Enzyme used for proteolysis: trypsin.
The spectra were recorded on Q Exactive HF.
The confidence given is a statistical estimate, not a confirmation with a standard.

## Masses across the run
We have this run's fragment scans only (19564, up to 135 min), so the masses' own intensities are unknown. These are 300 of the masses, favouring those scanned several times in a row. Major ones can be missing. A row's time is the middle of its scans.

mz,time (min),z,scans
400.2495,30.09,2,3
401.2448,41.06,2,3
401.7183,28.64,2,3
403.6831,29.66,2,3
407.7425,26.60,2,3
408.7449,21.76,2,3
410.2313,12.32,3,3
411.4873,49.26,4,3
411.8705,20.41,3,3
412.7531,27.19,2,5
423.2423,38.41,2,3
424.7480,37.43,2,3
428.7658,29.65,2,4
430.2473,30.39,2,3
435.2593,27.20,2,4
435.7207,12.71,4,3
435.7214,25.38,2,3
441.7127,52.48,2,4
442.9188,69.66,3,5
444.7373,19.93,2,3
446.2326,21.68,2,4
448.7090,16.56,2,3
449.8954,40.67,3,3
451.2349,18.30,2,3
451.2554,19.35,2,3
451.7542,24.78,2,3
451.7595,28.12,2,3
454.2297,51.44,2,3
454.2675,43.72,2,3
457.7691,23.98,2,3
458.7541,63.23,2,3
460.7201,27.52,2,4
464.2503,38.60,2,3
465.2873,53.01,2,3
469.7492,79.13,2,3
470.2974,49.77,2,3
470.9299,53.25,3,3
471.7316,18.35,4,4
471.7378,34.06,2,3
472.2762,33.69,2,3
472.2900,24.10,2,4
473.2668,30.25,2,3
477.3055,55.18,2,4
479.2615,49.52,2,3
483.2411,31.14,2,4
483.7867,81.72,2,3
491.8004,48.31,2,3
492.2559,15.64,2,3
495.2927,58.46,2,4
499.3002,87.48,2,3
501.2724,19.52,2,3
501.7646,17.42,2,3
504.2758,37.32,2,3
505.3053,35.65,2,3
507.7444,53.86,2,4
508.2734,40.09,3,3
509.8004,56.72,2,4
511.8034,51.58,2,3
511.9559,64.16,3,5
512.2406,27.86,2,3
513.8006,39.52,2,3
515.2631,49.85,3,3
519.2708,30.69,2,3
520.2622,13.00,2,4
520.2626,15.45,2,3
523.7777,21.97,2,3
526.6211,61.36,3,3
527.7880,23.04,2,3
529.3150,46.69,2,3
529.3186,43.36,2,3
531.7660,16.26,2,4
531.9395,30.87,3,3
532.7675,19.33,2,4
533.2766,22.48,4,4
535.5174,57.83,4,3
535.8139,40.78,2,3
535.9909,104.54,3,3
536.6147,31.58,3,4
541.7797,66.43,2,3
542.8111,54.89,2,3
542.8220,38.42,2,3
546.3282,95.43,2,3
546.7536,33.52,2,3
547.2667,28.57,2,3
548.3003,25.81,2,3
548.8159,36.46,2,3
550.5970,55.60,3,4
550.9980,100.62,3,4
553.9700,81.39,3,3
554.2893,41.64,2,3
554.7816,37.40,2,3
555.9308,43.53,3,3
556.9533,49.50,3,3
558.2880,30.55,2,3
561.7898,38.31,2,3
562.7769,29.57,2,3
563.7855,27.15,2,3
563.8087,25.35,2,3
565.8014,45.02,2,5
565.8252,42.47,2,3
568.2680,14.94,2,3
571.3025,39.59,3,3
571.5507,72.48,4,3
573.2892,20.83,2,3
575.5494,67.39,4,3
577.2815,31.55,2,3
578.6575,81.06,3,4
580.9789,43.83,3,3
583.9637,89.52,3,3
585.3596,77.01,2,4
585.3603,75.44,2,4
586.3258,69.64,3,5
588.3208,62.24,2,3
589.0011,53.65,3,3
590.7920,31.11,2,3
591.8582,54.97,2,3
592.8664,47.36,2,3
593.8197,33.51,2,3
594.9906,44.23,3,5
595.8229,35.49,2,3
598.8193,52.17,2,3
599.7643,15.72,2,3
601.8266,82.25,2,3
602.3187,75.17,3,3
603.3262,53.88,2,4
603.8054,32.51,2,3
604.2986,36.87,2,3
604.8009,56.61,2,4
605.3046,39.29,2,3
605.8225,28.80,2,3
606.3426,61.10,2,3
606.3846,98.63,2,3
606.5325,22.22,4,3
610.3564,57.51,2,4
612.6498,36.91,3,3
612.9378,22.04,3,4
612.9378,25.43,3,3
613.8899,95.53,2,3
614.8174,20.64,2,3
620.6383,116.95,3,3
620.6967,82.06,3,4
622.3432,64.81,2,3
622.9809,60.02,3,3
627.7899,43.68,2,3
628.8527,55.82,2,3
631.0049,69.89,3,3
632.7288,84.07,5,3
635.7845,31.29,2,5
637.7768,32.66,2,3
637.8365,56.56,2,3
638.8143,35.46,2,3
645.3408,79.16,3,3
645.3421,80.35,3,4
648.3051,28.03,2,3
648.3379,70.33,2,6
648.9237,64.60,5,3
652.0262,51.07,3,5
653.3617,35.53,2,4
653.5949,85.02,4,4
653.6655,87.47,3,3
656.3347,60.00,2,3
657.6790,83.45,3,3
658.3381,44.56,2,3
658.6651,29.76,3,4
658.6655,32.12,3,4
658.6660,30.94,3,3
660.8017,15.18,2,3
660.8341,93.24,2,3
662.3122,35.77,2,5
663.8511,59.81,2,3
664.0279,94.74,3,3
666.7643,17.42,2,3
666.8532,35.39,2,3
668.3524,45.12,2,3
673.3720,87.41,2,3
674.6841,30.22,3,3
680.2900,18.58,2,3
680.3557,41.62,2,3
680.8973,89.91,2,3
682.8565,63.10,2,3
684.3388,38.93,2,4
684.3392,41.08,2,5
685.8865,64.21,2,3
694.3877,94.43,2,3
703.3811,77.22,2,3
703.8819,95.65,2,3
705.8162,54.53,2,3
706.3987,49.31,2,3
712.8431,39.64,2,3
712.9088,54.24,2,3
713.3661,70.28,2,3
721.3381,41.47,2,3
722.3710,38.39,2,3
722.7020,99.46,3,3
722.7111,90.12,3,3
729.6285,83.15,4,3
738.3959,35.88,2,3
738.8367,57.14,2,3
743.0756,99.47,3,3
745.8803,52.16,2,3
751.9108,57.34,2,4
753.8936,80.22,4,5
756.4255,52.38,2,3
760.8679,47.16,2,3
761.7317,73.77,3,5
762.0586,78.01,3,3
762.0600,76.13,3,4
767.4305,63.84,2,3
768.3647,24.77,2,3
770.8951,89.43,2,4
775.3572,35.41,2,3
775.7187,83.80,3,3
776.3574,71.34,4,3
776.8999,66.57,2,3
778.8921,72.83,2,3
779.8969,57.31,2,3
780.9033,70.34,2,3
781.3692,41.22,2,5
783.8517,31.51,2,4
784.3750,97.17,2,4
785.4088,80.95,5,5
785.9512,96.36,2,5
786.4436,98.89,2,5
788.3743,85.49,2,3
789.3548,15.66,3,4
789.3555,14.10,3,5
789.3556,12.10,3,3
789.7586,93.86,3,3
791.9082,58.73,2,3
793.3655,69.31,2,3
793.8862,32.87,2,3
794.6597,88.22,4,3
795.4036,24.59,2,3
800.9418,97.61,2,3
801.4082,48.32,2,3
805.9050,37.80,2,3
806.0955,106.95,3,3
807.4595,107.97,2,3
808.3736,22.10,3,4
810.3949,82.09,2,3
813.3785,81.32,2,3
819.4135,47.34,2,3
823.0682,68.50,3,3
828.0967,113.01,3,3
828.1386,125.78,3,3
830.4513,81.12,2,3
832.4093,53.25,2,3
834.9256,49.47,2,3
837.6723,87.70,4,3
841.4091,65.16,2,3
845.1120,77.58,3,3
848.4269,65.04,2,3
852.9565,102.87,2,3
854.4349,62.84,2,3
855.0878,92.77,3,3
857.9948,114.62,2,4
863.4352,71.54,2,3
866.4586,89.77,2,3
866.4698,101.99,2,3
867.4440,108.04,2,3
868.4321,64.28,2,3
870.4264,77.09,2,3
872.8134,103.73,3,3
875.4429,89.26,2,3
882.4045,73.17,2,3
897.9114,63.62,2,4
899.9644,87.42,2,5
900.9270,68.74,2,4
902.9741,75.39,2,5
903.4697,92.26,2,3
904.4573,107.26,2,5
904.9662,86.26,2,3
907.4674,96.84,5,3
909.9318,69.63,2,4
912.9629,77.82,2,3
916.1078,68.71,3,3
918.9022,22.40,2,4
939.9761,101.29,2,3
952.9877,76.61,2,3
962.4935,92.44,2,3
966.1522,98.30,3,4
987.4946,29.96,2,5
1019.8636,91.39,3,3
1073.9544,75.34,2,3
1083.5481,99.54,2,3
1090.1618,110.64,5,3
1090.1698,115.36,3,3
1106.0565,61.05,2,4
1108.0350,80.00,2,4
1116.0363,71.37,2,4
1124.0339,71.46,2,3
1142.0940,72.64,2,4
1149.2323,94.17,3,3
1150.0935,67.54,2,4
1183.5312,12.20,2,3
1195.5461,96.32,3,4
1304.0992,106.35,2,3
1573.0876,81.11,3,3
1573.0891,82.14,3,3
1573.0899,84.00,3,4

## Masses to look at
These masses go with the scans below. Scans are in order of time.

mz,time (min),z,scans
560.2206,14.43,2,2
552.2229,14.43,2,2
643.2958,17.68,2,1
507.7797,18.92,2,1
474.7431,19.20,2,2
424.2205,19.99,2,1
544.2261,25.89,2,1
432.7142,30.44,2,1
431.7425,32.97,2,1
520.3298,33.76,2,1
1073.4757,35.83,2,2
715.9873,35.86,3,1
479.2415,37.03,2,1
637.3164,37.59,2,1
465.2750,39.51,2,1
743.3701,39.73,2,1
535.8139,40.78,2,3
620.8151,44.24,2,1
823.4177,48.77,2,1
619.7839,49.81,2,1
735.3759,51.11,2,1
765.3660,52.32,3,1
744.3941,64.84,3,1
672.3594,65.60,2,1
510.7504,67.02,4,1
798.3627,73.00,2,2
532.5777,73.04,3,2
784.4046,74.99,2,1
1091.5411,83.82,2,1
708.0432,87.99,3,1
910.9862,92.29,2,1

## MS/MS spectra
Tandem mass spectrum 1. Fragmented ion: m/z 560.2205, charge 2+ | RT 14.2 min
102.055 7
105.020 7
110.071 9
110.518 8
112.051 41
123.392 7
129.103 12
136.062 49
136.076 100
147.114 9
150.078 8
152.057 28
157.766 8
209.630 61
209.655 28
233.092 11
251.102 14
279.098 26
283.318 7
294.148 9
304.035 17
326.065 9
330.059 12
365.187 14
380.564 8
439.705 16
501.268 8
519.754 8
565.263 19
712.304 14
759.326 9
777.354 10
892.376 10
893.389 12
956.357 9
ID: YDEM[Oxidation]AEAM[Oxidation]K
Match confidence: confident
Runners-up: none in contention
Peak annotations:
102.055: immonium E
129.103: y1-H2O
136.076: immonium Y
147.114: y1
251.102: a2
279.098: b2
294.148: y2
365.187: y3
501.268: y5-CH4SO
565.263: y5
712.304: y6
892.376: y8-CH4SO
956.357: y8

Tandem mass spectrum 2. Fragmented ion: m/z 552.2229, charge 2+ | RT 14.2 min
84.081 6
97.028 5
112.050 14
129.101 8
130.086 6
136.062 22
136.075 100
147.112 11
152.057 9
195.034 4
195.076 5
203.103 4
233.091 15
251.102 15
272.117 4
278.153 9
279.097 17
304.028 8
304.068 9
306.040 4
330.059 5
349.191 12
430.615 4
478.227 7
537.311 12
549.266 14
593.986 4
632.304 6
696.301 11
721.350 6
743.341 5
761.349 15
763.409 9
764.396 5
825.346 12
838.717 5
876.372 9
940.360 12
Against scan 1, this peptide measures about 16.00 Da lighter. Recurring here: scan 1's b2 and y1. Moved by the same mass: that scan's y2 to 278.153, y3 to 349.191, y5 to 549.266, y6 to 696.301, y8 to 940.360.
ID: YDEM[Oxidation]AEAMK
Match confidence: confident
Runners-up: none in contention
Peak annotations:
84.081: immonium K-NH3
129.101: y1-H2O
130.086: y1-NH3
136.075: immonium Y
147.112: y1
251.102: a2
278.153: y2
279.097: b2
349.191: y3
478.227: y4
549.266: y5
632.304: y6-CH4SO
696.301: y6
761.349: y7-CH4SO
825.346: y7
876.372: y8-CH4SO
940.360: y8

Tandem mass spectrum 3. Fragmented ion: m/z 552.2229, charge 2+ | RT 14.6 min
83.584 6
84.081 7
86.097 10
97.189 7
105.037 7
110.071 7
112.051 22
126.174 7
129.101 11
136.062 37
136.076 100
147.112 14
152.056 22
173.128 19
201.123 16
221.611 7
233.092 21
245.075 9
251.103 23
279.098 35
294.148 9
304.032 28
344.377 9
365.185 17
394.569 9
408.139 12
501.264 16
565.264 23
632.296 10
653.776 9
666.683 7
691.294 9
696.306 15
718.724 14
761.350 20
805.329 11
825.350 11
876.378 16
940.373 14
The same precursor as scan 2 and at about the same time. A modification may sit on another residue here, which would move the fragments between the two sites. The peaks in common include scan 2's b2, y1, y6, y7 and y8.
ID: YDEMAEAM[Oxidation]K
Match confidence: confident
Runners-up: none in contention
Peak annotations:
84.081: immonium K-NH3
129.101: y1-H2O
136.076: immonium Y
147.112: y1
245.075: int(DE)
251.103: a2
279.098: b2
294.148: y2
365.185: y3
408.139: b3
501.264: y5-CH4SO
565.264: y5
696.306: y6
761.350: y7-CH4SO
825.350: y7
876.378: y8-CH4SO
940.373: y8

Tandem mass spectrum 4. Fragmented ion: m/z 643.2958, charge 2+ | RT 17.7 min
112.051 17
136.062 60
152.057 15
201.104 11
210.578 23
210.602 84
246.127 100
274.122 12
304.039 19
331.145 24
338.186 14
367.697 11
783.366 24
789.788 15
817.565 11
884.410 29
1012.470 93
ID: C[Carbamidomethyl]IGATTTNEYR
Match confidence: confident
Runners-up: none in contention
Peak annotations:
246.127: a2
274.122: b2
331.145: b3
338.186: y2
783.366: y6
884.410: y7
1012.470: y9

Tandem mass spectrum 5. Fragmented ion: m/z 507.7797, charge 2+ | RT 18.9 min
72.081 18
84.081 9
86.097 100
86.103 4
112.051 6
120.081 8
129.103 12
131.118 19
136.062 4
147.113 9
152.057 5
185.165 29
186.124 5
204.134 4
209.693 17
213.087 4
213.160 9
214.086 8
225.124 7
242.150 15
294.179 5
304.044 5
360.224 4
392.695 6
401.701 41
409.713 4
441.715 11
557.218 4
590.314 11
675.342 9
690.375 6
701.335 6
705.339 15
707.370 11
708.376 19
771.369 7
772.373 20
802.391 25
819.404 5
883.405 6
ID: VLPDTENVK
Match confidence: fairly confident
Runners-up: none in contention
Peak annotations:
72.081: immonium V
84.081: immonium K-NH3
86.097: immonium L/I
129.103: y1-H2O
147.113: y1
185.165: a2
213.087: int(PD)
213.160: b2
360.224: y3
392.695: y7-H2O++
401.701: y7++
557.218: int(PDTEN)
590.314: y5
705.339: y6
802.391: y7

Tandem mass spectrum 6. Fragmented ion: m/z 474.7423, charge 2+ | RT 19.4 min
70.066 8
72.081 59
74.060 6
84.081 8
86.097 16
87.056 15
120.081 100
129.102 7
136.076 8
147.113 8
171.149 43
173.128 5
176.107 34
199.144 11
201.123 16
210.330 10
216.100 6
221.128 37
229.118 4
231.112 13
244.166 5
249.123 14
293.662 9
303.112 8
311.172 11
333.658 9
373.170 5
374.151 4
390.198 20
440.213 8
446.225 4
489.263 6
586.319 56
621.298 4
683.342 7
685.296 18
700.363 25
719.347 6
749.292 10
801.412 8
ID: FTNPVNEK
Match confidence: confident
Runners-up: none in contention
Peak annotations:
70.066: immonium P
72.081: immonium V
74.060: immonium T
84.081: immonium K-NH3
87.056: immonium N
120.081: immonium F
129.102: y1-H2O
147.113: y1
216.100: int(TN)
221.128: a2
231.112: b2-H2O
249.123: b2
293.662: y5++
311.172: int(NPV)
373.170: y3-NH3
390.198: y3
440.213: int(PVNE)
489.263: y4
586.319: y5
683.342: y6-NH3
700.363: y6
801.412: y7

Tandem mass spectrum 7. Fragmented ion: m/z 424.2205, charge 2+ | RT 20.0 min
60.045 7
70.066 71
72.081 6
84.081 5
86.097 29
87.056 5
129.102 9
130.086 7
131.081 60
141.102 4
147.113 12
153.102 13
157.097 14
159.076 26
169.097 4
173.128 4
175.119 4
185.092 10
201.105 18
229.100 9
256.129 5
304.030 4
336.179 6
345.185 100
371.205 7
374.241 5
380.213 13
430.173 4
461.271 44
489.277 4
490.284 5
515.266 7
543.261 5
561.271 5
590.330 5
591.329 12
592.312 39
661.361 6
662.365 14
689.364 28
ID: SAPMSGGIK
Match confidence: confident
Runners-up: none in contention
Peak annotations:
60.045: a1
70.066: immonium P
84.081: immonium K-NH3
86.097: immonium L/I
129.102: y1-H2O
130.086: y1-NH3
131.081: a2
141.102: int(AP-CO)
147.113: y1
159.076: b2
169.097: int(AP)
201.105: int(PM-CO)
229.100: int(PM)
256.129: b3
336.179: y7-H2O++
345.185: y7++
374.241: y4
430.173: int(PMSGG)
461.271: y5
543.261: int(PMSGGI)
592.312: y6
689.364: y7

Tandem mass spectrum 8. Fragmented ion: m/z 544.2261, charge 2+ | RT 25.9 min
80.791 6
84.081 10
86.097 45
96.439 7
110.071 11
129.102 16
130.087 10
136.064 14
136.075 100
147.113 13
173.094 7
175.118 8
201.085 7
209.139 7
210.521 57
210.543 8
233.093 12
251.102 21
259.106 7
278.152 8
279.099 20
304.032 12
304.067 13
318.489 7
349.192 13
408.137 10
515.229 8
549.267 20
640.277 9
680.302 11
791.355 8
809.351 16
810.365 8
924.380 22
Compared with scan 2, the neutral mass is about 15.99 Da lighter. The peaks in common include scan 2's b2, y1, y2, y3 and y5. Moved by the same mass: scan 2's y6 to 680.302, y7 to 809.351, y8 to 924.380.
ID: YDEMAEAMK
Match confidence: confident
Runners-up: none in contention
Peak annotations:
84.081: immonium K-NH3
129.102: y1-H2O
130.087: y1-NH3
136.075: immonium Y
147.113: y1
201.085: int(AE)
251.102: a2
278.152: y2
279.099: b2
349.192: y3
408.137: b3
549.267: y5
680.302: y6
791.355: y7-H2O
809.351: y7
924.380: y8

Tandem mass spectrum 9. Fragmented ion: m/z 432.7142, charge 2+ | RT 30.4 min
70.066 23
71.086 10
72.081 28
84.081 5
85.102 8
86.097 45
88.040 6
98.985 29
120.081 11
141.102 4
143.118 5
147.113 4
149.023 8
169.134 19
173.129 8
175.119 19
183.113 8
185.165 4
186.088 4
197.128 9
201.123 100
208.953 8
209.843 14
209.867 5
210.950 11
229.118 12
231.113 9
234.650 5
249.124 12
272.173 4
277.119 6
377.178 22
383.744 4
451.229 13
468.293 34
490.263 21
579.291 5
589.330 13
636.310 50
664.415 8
ID: DLGQFER
Match confidence: tentative
Runners-up: none in contention
Peak annotations:
86.097: immonium L/I
88.040: a1
120.081: immonium F
175.119: y1
186.088: int(GQ)
201.123: a2
229.118: b2
249.124: int(FE-CO)
277.119: int(FE)
451.229: y3
579.291: y4
636.310: y5

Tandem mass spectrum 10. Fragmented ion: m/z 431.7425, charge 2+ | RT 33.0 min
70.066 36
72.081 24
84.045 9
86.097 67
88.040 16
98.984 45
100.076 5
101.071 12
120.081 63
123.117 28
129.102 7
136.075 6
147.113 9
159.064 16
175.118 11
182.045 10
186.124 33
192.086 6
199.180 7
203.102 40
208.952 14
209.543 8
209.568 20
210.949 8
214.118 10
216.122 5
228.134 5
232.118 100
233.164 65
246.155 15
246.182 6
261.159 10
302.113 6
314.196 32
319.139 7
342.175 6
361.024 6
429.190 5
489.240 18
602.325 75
ID: FILNEAR
Match confidence: fairly confident
Runners-up: none in contention
Peak annotations:
84.045: immonium E-H2O
86.097: immonium L/I
120.081: immonium F
175.118: y1
233.164: a2
246.155: y2
261.159: b2
489.240: y4
602.325: y5

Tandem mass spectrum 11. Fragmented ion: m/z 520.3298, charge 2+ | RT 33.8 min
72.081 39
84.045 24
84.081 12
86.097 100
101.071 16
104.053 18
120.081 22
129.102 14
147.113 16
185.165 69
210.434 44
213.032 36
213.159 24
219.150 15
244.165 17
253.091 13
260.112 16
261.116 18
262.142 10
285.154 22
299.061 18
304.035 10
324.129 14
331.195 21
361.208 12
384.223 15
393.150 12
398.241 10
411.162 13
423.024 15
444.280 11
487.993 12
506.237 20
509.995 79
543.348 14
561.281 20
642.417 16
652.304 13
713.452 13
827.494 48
ID: IVNAVVISPK
Match confidence: confident
Runners-up: none in contention
Peak annotations:
72.081: immonium V
84.081: immonium K-NH3
86.097: immonium L/I
129.102: y1-H2O
147.113: y1
185.165: a2
213.159: b2
244.165: y2
285.154: int(VNA)
331.195: y3
384.223: int(VNAV)
398.241: b4
444.280: y4
543.348: y5
642.417: y6
713.452: y7
827.494: y8

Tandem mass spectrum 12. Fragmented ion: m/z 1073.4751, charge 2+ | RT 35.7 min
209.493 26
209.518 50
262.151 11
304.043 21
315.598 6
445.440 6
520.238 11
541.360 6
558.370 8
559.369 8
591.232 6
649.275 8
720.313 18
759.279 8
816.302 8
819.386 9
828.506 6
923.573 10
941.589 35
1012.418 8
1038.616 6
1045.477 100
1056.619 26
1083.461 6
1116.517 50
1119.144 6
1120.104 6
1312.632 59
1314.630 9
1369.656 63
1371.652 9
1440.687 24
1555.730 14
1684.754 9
ID: GTSSEEDAGPVAPEVAEEESR
Match confidence: confident
Runners-up: none in contention
Peak annotations:
262.151: y2
520.238: y4
591.232: b6
649.275: y5
720.313: y6
759.279: b8-H2O
816.302: b9-H2O
819.386: y7
1012.418: b11-H2O
1045.477: y9
1083.461: b12-H2O
1116.517: y10
1312.632: y12
1369.656: y13
1440.687: y14
1555.730: y15
1684.754: y16

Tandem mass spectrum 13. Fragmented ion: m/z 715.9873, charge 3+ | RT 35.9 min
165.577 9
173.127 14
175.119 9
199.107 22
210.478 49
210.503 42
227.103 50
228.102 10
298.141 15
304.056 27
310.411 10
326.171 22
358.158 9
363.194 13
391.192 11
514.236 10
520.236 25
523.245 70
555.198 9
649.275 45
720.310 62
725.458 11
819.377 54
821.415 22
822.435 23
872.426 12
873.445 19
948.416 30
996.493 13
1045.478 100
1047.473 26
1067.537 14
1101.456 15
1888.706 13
The same neutral mass as scan 12, at another charge and at about the same time. Recurring here: scan 12's y4, y5, y6, y7 and y9.
ID: GTSSEEDAGPVAPEVAEEESR
Match confidence: fairly confident
Runners-up: none in contention
Peak annotations:
175.119: y1
199.107: int(PE-CO)
227.103: int(PE)
228.102: b3-H2O
298.141: int(APE)
326.171: int(PEV)
391.192: y3
514.236: y9-H2O++
520.236: y4
523.245: y9++
649.275: y5
720.310: y6
819.377: y7
948.416: y8
1045.478: y9
1101.456: b12

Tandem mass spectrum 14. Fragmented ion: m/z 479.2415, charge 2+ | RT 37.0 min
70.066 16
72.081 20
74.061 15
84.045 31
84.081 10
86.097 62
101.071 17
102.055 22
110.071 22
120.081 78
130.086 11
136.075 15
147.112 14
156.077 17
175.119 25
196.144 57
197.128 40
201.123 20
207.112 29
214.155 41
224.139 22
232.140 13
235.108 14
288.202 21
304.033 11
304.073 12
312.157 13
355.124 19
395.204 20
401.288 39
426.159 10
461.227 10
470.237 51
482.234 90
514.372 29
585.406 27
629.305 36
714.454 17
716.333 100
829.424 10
ID: QLSFSYGR
Match confidence: confident
Runners-up: none in contention
Peak annotations:
84.045: immonium Q-NH3
86.097: immonium L/I
101.071: a1
120.081: immonium F
136.075: immonium Y
175.119: y1
201.123: int(LS)
207.112: int(SF-CO)
214.155: a2
224.139: b2-H2O
232.140: y2
235.108: int(SF)
312.157: b3-NH3
395.204: y3
470.237: p-H2O++
482.234: y4
629.305: y5
716.333: y6
829.424: y7

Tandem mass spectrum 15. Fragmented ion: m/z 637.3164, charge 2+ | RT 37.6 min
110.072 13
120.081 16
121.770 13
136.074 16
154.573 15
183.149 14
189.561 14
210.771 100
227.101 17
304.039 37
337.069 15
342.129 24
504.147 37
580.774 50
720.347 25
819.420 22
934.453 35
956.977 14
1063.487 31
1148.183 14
ID: LPEDVTEDSLR
Match confidence: confident
Runners-up: none in contention
Peak annotations:
183.149: a2
342.129: int(PED)
580.774: y10++
720.347: y6
819.420: y7
934.453: y8
1063.487: y9

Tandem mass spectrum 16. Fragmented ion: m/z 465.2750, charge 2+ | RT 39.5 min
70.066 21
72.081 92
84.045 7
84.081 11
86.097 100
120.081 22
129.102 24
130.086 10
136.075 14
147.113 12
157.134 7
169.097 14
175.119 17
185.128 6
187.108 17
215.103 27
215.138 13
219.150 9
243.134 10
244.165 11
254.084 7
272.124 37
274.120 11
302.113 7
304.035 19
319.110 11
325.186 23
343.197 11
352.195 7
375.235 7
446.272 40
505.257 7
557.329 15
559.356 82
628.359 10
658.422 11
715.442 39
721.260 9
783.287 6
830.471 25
ID: VDGVLALSR
Match confidence: confident
Runners-up: none in contention
Peak annotations:
72.081: immonium V
86.097: immonium L/I
157.134: int(LA-CO)
175.119: y1
185.128: int(LA)
187.108: a2
215.103: b2
272.124: b3
375.235: y3
446.272: y4
559.356: y5
658.422: y6
715.442: y7
830.471: y8

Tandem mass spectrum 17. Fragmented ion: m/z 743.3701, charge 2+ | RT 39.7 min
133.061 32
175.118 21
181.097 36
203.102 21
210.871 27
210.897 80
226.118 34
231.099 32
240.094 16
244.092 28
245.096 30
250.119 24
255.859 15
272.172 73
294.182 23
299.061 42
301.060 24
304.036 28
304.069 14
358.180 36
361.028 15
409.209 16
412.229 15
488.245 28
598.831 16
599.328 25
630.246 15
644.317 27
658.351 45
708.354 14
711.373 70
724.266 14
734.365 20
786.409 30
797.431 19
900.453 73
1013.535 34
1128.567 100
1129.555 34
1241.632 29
ID: M[Oxidation]PIDINQGISEPR
Match confidence: confident
Runners-up: none in contention
Peak annotations:
175.118: y1
181.097: b2-CH4SO
245.096: b2
272.172: y2
294.182: b3-CH4SO
358.180: b3
409.209: b4-CH4SO
488.245: y4
658.351: y6
711.373: p-CH4SO++
734.365: p-H2O++
786.409: y7
900.453: y8
1013.535: y9
1128.567: y10
1241.632: y11

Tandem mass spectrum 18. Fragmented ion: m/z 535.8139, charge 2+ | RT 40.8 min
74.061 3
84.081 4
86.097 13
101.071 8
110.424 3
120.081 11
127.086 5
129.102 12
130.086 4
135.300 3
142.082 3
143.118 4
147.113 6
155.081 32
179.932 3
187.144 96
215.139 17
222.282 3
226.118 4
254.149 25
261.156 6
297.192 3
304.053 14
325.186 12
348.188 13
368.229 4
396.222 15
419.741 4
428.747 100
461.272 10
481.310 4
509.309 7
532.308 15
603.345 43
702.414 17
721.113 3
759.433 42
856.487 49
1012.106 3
ID: TLPGVAALSNK
Match confidence: confident
Runners-up: none in contention
Peak annotations:
74.061: a1
84.081: immonium K-NH3
86.097: immonium L/I
127.086: int(PG-CO)
129.102: y1-H2O
130.086: y1-NH3
147.113: y1
155.081: int(PG)
187.144: a2
215.139: b2
254.149: int(PGV)
261.156: y2
325.186: int(PGVA)
348.188: y3
396.222: int(PGVAA)
419.741: y9-H2O++
428.747: y9++
461.272: y4
509.309: int(PGVAAL)
532.308: y5
603.345: y6
702.414: y7
759.433: y8
856.487: y9

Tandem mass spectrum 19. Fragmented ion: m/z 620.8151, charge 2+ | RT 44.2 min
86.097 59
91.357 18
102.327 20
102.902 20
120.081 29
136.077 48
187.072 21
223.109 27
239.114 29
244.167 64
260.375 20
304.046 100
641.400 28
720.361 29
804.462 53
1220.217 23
ID: GESYYNAVLPK
Match confidence: fairly confident
Runners-up: none in contention
Peak annotations:
86.097: immonium L/I
136.077: immonium Y
187.072: b2
244.167: y2
641.400: y6
804.462: y7

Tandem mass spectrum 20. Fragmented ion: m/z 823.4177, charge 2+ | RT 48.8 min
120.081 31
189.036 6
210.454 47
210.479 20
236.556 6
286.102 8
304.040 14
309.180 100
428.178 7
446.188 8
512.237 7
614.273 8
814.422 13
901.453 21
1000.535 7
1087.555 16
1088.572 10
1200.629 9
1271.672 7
ID: SSEAALSVSPAGDIVDK
Match confidence: fairly confident
Runners-up: none in contention
Peak annotations:
286.102: b3-H2O
428.178: b5-H2O
446.188: b5
814.422: y8
901.453: y9
1000.535: y10
1087.555: y11
1200.629: y12
1271.672: y13

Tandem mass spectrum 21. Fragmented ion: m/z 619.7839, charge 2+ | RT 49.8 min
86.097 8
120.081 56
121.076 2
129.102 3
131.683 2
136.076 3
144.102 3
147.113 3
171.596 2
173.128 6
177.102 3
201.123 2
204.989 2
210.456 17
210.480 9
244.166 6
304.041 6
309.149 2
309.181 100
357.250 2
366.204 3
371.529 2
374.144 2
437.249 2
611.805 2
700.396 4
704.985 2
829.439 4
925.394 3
ID: FDM[Oxidation]ELDDLPK
Match confidence: confident
Runners-up: none in contention
Peak annotations:
86.097: immonium L/I
120.081: immonium F
129.102: y1-H2O
147.113: y1
244.166: y2
357.250: y3
829.439: y7

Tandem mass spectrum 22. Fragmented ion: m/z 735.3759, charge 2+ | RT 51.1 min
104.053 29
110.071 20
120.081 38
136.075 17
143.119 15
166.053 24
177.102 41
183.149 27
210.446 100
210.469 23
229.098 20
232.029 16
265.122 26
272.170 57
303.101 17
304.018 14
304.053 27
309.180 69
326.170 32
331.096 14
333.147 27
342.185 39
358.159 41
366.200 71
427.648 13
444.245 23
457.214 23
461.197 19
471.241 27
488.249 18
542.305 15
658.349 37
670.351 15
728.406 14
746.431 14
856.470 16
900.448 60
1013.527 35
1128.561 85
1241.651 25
Relative to scan 17, this peptide measures about 15.99 Da lighter. Shared peaks include scan 17's y2, y4, y6, y8, y9, y10 and y11. Shifted by that mass: scan 17's b3 to 342.185.
ID: MPIDINQGISEPR
Match confidence: confident
Runners-up: none in contention
Peak annotations:
104.053: immonium M
229.098: b2
272.170: y2
326.170: int(PID)
342.185: b3
457.214: b4
488.249: y4
658.349: y6
900.448: y8
1013.527: y9
1128.561: y10
1241.651: y11

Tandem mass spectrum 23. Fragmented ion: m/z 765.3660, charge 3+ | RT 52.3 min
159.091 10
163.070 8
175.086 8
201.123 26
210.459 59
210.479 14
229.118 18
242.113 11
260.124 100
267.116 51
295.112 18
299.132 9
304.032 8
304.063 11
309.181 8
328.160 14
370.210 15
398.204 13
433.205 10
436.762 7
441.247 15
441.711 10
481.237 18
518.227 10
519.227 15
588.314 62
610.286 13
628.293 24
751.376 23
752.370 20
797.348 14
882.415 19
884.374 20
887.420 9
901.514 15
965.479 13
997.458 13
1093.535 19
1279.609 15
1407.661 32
ID: unassigned

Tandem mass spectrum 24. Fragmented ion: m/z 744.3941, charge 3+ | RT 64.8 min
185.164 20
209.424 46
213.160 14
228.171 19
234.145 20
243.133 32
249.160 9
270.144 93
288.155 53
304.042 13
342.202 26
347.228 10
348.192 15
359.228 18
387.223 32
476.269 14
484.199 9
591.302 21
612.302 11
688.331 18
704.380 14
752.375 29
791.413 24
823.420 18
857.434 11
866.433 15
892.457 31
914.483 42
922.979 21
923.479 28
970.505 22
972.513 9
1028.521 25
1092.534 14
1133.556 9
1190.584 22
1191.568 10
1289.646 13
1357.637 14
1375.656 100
ID: SSLVIEVKPADAETSLDEISK
Match confidence: confident
Runners-up: none in contention
Peak annotations:
185.164: int(LV-CO)
213.160: int(LV)
228.171: int(VK)
234.145: y2
243.133: int(IE)
270.144: b3-H2O
288.155: b3
342.202: int(VIE)
347.228: y3
359.228: a4
387.223: b4
476.269: y4
484.199: int(PADAE)
591.302: y5
688.331: y13++
704.380: y6
752.375: y14++
791.413: y7
857.434: y16-H2O++
866.433: y16++
892.457: y8
922.979: y17++
923.479: y17++ iso1
972.513: y18++
1092.534: y10
1357.637: y13-H2O
1375.656: y13

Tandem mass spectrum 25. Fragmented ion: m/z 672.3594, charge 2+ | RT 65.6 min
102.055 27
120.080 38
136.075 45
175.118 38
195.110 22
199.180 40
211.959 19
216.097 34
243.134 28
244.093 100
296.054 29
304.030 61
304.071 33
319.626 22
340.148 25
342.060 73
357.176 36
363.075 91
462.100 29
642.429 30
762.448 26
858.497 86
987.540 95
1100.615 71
ID: NELETDIIQLR
Match confidence: confident
Runners-up: none in contention
Peak annotations:
102.055: immonium E
175.118: y1
216.097: a2
243.134: int(EL)
244.093: b2
340.148: b3-NH3
357.176: b3
642.429: y5
858.497: y7
987.540: y8
1100.615: y9

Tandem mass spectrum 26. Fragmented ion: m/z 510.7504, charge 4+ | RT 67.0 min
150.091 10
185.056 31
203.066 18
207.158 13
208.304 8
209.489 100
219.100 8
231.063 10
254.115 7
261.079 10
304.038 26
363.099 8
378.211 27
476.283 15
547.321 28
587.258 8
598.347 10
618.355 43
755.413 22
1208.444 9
ID: DDDTNFHIDLVHAASTLR
Match confidence: fairly confident
Runners-up: none in contention
Peak annotations:
203.066: a2
231.063: b2
378.211: y7++
476.283: y4
547.321: y5
598.347: y11++
618.355: y6
755.413: y7

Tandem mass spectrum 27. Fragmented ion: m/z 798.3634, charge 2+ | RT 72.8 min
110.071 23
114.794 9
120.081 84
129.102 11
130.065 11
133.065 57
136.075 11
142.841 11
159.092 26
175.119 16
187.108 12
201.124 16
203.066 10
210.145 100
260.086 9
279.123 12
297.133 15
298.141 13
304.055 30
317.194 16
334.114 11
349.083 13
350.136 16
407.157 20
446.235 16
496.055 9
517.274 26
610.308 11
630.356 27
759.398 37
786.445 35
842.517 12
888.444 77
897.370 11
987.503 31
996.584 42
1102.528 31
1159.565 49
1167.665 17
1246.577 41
ID: SDFSGDVEELAEAAR
Match confidence: confident
Runners-up: none in contention
Peak annotations:
120.081: immonium F
175.119: y1
203.066: b2
260.086: int(SGD)
317.194: y3
350.136: b3
407.157: int(DFSG)
446.235: y4
517.274: y5
630.356: y6
759.398: y7
888.444: y8
987.503: y9
1102.528: y10
1159.565: y11
1246.577: y12

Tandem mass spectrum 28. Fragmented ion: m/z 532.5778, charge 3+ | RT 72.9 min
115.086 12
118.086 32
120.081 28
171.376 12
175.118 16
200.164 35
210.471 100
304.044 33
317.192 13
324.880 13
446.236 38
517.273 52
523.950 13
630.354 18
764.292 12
Same neutral mass as scan 27, at another charge and at about the same time. Shared peaks include scan 27's y1, y3, y4, y5 and y6.
ID: SDFSGDVEELAEAAR
Match confidence: fairly confident
Runners-up: none in contention
Peak annotations:
120.081: immonium F
175.118: y1
317.192: y3
446.236: y4
517.273: y5
630.354: y6

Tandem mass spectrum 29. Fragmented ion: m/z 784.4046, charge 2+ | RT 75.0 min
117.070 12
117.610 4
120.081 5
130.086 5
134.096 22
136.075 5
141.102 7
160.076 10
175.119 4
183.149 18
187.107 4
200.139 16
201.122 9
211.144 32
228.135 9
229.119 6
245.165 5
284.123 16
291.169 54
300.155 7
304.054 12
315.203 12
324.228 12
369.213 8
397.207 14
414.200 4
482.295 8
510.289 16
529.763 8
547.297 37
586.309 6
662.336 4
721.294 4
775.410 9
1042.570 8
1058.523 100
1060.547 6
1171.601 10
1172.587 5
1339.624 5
ID: GEPLLPADLDGPAFR
Match confidence: fairly confident
Runners-up: none in contention
Peak annotations:
120.081: immonium F
175.119: y1
183.149: int(PL-CO)
201.122: int(DL-CO)
211.144: int(PL)
229.119: int(DL)
284.123: b3
300.155: int(ADL)
324.228: int(PLL)
369.213: a4
397.207: b4
482.295: a5
510.289: b5
529.763: y10++
547.297: y5
586.309: y11++
662.336: y6
775.410: y7
1058.523: y10
1060.547: b11-H2O
1171.601: y11

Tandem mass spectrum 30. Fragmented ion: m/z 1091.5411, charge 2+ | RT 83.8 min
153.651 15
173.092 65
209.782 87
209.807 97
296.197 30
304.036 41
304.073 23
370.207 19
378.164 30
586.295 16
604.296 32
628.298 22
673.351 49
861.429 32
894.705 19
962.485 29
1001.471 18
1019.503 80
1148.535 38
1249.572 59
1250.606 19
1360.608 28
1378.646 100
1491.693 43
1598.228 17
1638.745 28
ID: ITVTEFIETEGTGSLNDVEK
Match confidence: fairly confident
Runners-up: none in contention
Peak annotations:
296.197: b3-H2O
378.164: int(TEF)
604.296: y5
673.351: b6-H2O
861.429: y8
962.485: y9
1001.471: y10-H2O
1019.503: y10
1148.535: y11
1249.572: y12
1360.608: y13-H2O
1378.646: b13
1491.693: y14

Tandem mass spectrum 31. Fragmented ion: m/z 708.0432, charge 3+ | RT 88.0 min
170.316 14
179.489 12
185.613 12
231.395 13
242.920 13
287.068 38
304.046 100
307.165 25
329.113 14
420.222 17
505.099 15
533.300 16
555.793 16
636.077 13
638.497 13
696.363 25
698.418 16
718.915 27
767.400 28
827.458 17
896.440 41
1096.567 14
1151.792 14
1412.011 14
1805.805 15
ID: LRDVLTEAQTVEAYLSSAR
Match confidence: fairly confident
Runners-up: none in contention
Peak annotations:
420.222: y4
533.300: y5
555.793: b10-NH3++
696.363: y6
698.418: b6
767.400: y7
827.458: b7
896.440: y8
1096.567: y10

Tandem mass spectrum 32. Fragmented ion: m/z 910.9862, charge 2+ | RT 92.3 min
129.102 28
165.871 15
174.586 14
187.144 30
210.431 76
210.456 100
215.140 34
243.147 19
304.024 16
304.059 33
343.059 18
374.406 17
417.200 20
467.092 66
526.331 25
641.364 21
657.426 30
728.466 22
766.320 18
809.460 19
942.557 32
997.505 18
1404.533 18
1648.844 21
ID: LTSDYDALDVANKIGII
Match confidence: fairly confident
Runners-up: none in contention
Peak annotations:
187.144: a2
215.140: b2
417.200: b4
657.426: y6
728.466: y7
766.320: b7
942.557: y9

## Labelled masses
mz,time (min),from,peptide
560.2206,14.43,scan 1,YDEM[Oxidation]AEAM[Oxidation]K
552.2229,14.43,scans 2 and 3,YDEM[Oxidation]AEAMK
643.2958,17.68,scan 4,C[Carbamidomethyl]IGATTTNEYR
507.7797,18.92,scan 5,VLPDTENVK
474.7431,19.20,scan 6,FTNPVNEK
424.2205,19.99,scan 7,SAPMSGGIK
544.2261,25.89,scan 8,YDEMAEAMK
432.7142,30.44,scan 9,DLGQFER (uncertain)
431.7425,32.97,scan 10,FILNEAR
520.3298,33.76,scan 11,IVNAVVISPK
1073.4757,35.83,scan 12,GTSSEEDAGPVAPEVAEEESR
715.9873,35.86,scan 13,GTSSEEDAGPVAPEVAEEESR
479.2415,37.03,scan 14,QLSFSYGR
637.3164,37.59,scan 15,LPEDVTEDSLR
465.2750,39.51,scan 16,VDGVLALSR
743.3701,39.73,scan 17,M[Oxidation]PIDINQGISEPR
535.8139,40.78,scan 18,TLPGVAALSNK
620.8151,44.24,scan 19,GESYYNAVLPK
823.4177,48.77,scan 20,SSEAALSVSPAGDIVDK
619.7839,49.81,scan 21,FDM[Oxidation]ELDDLPK
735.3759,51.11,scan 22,MPIDINQGISEPR
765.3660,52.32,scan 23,unlabelled
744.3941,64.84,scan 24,SSLVIEVKPADAETSLDEISK
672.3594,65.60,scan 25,NELETDIIQLR
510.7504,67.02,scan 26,DDDTNFHIDLVHAASTLR
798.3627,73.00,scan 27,SDFSGDVEELAEAAR
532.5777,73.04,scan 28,SDFSGDVEELAEAAR
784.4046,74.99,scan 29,GEPLLPADLDGPAFR
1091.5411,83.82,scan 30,ITVTEFIETEGTGSLNDVEK
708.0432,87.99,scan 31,LRDVLTEAQTVEAYLSSAR
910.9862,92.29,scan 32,LTSDYDALDVANKIGII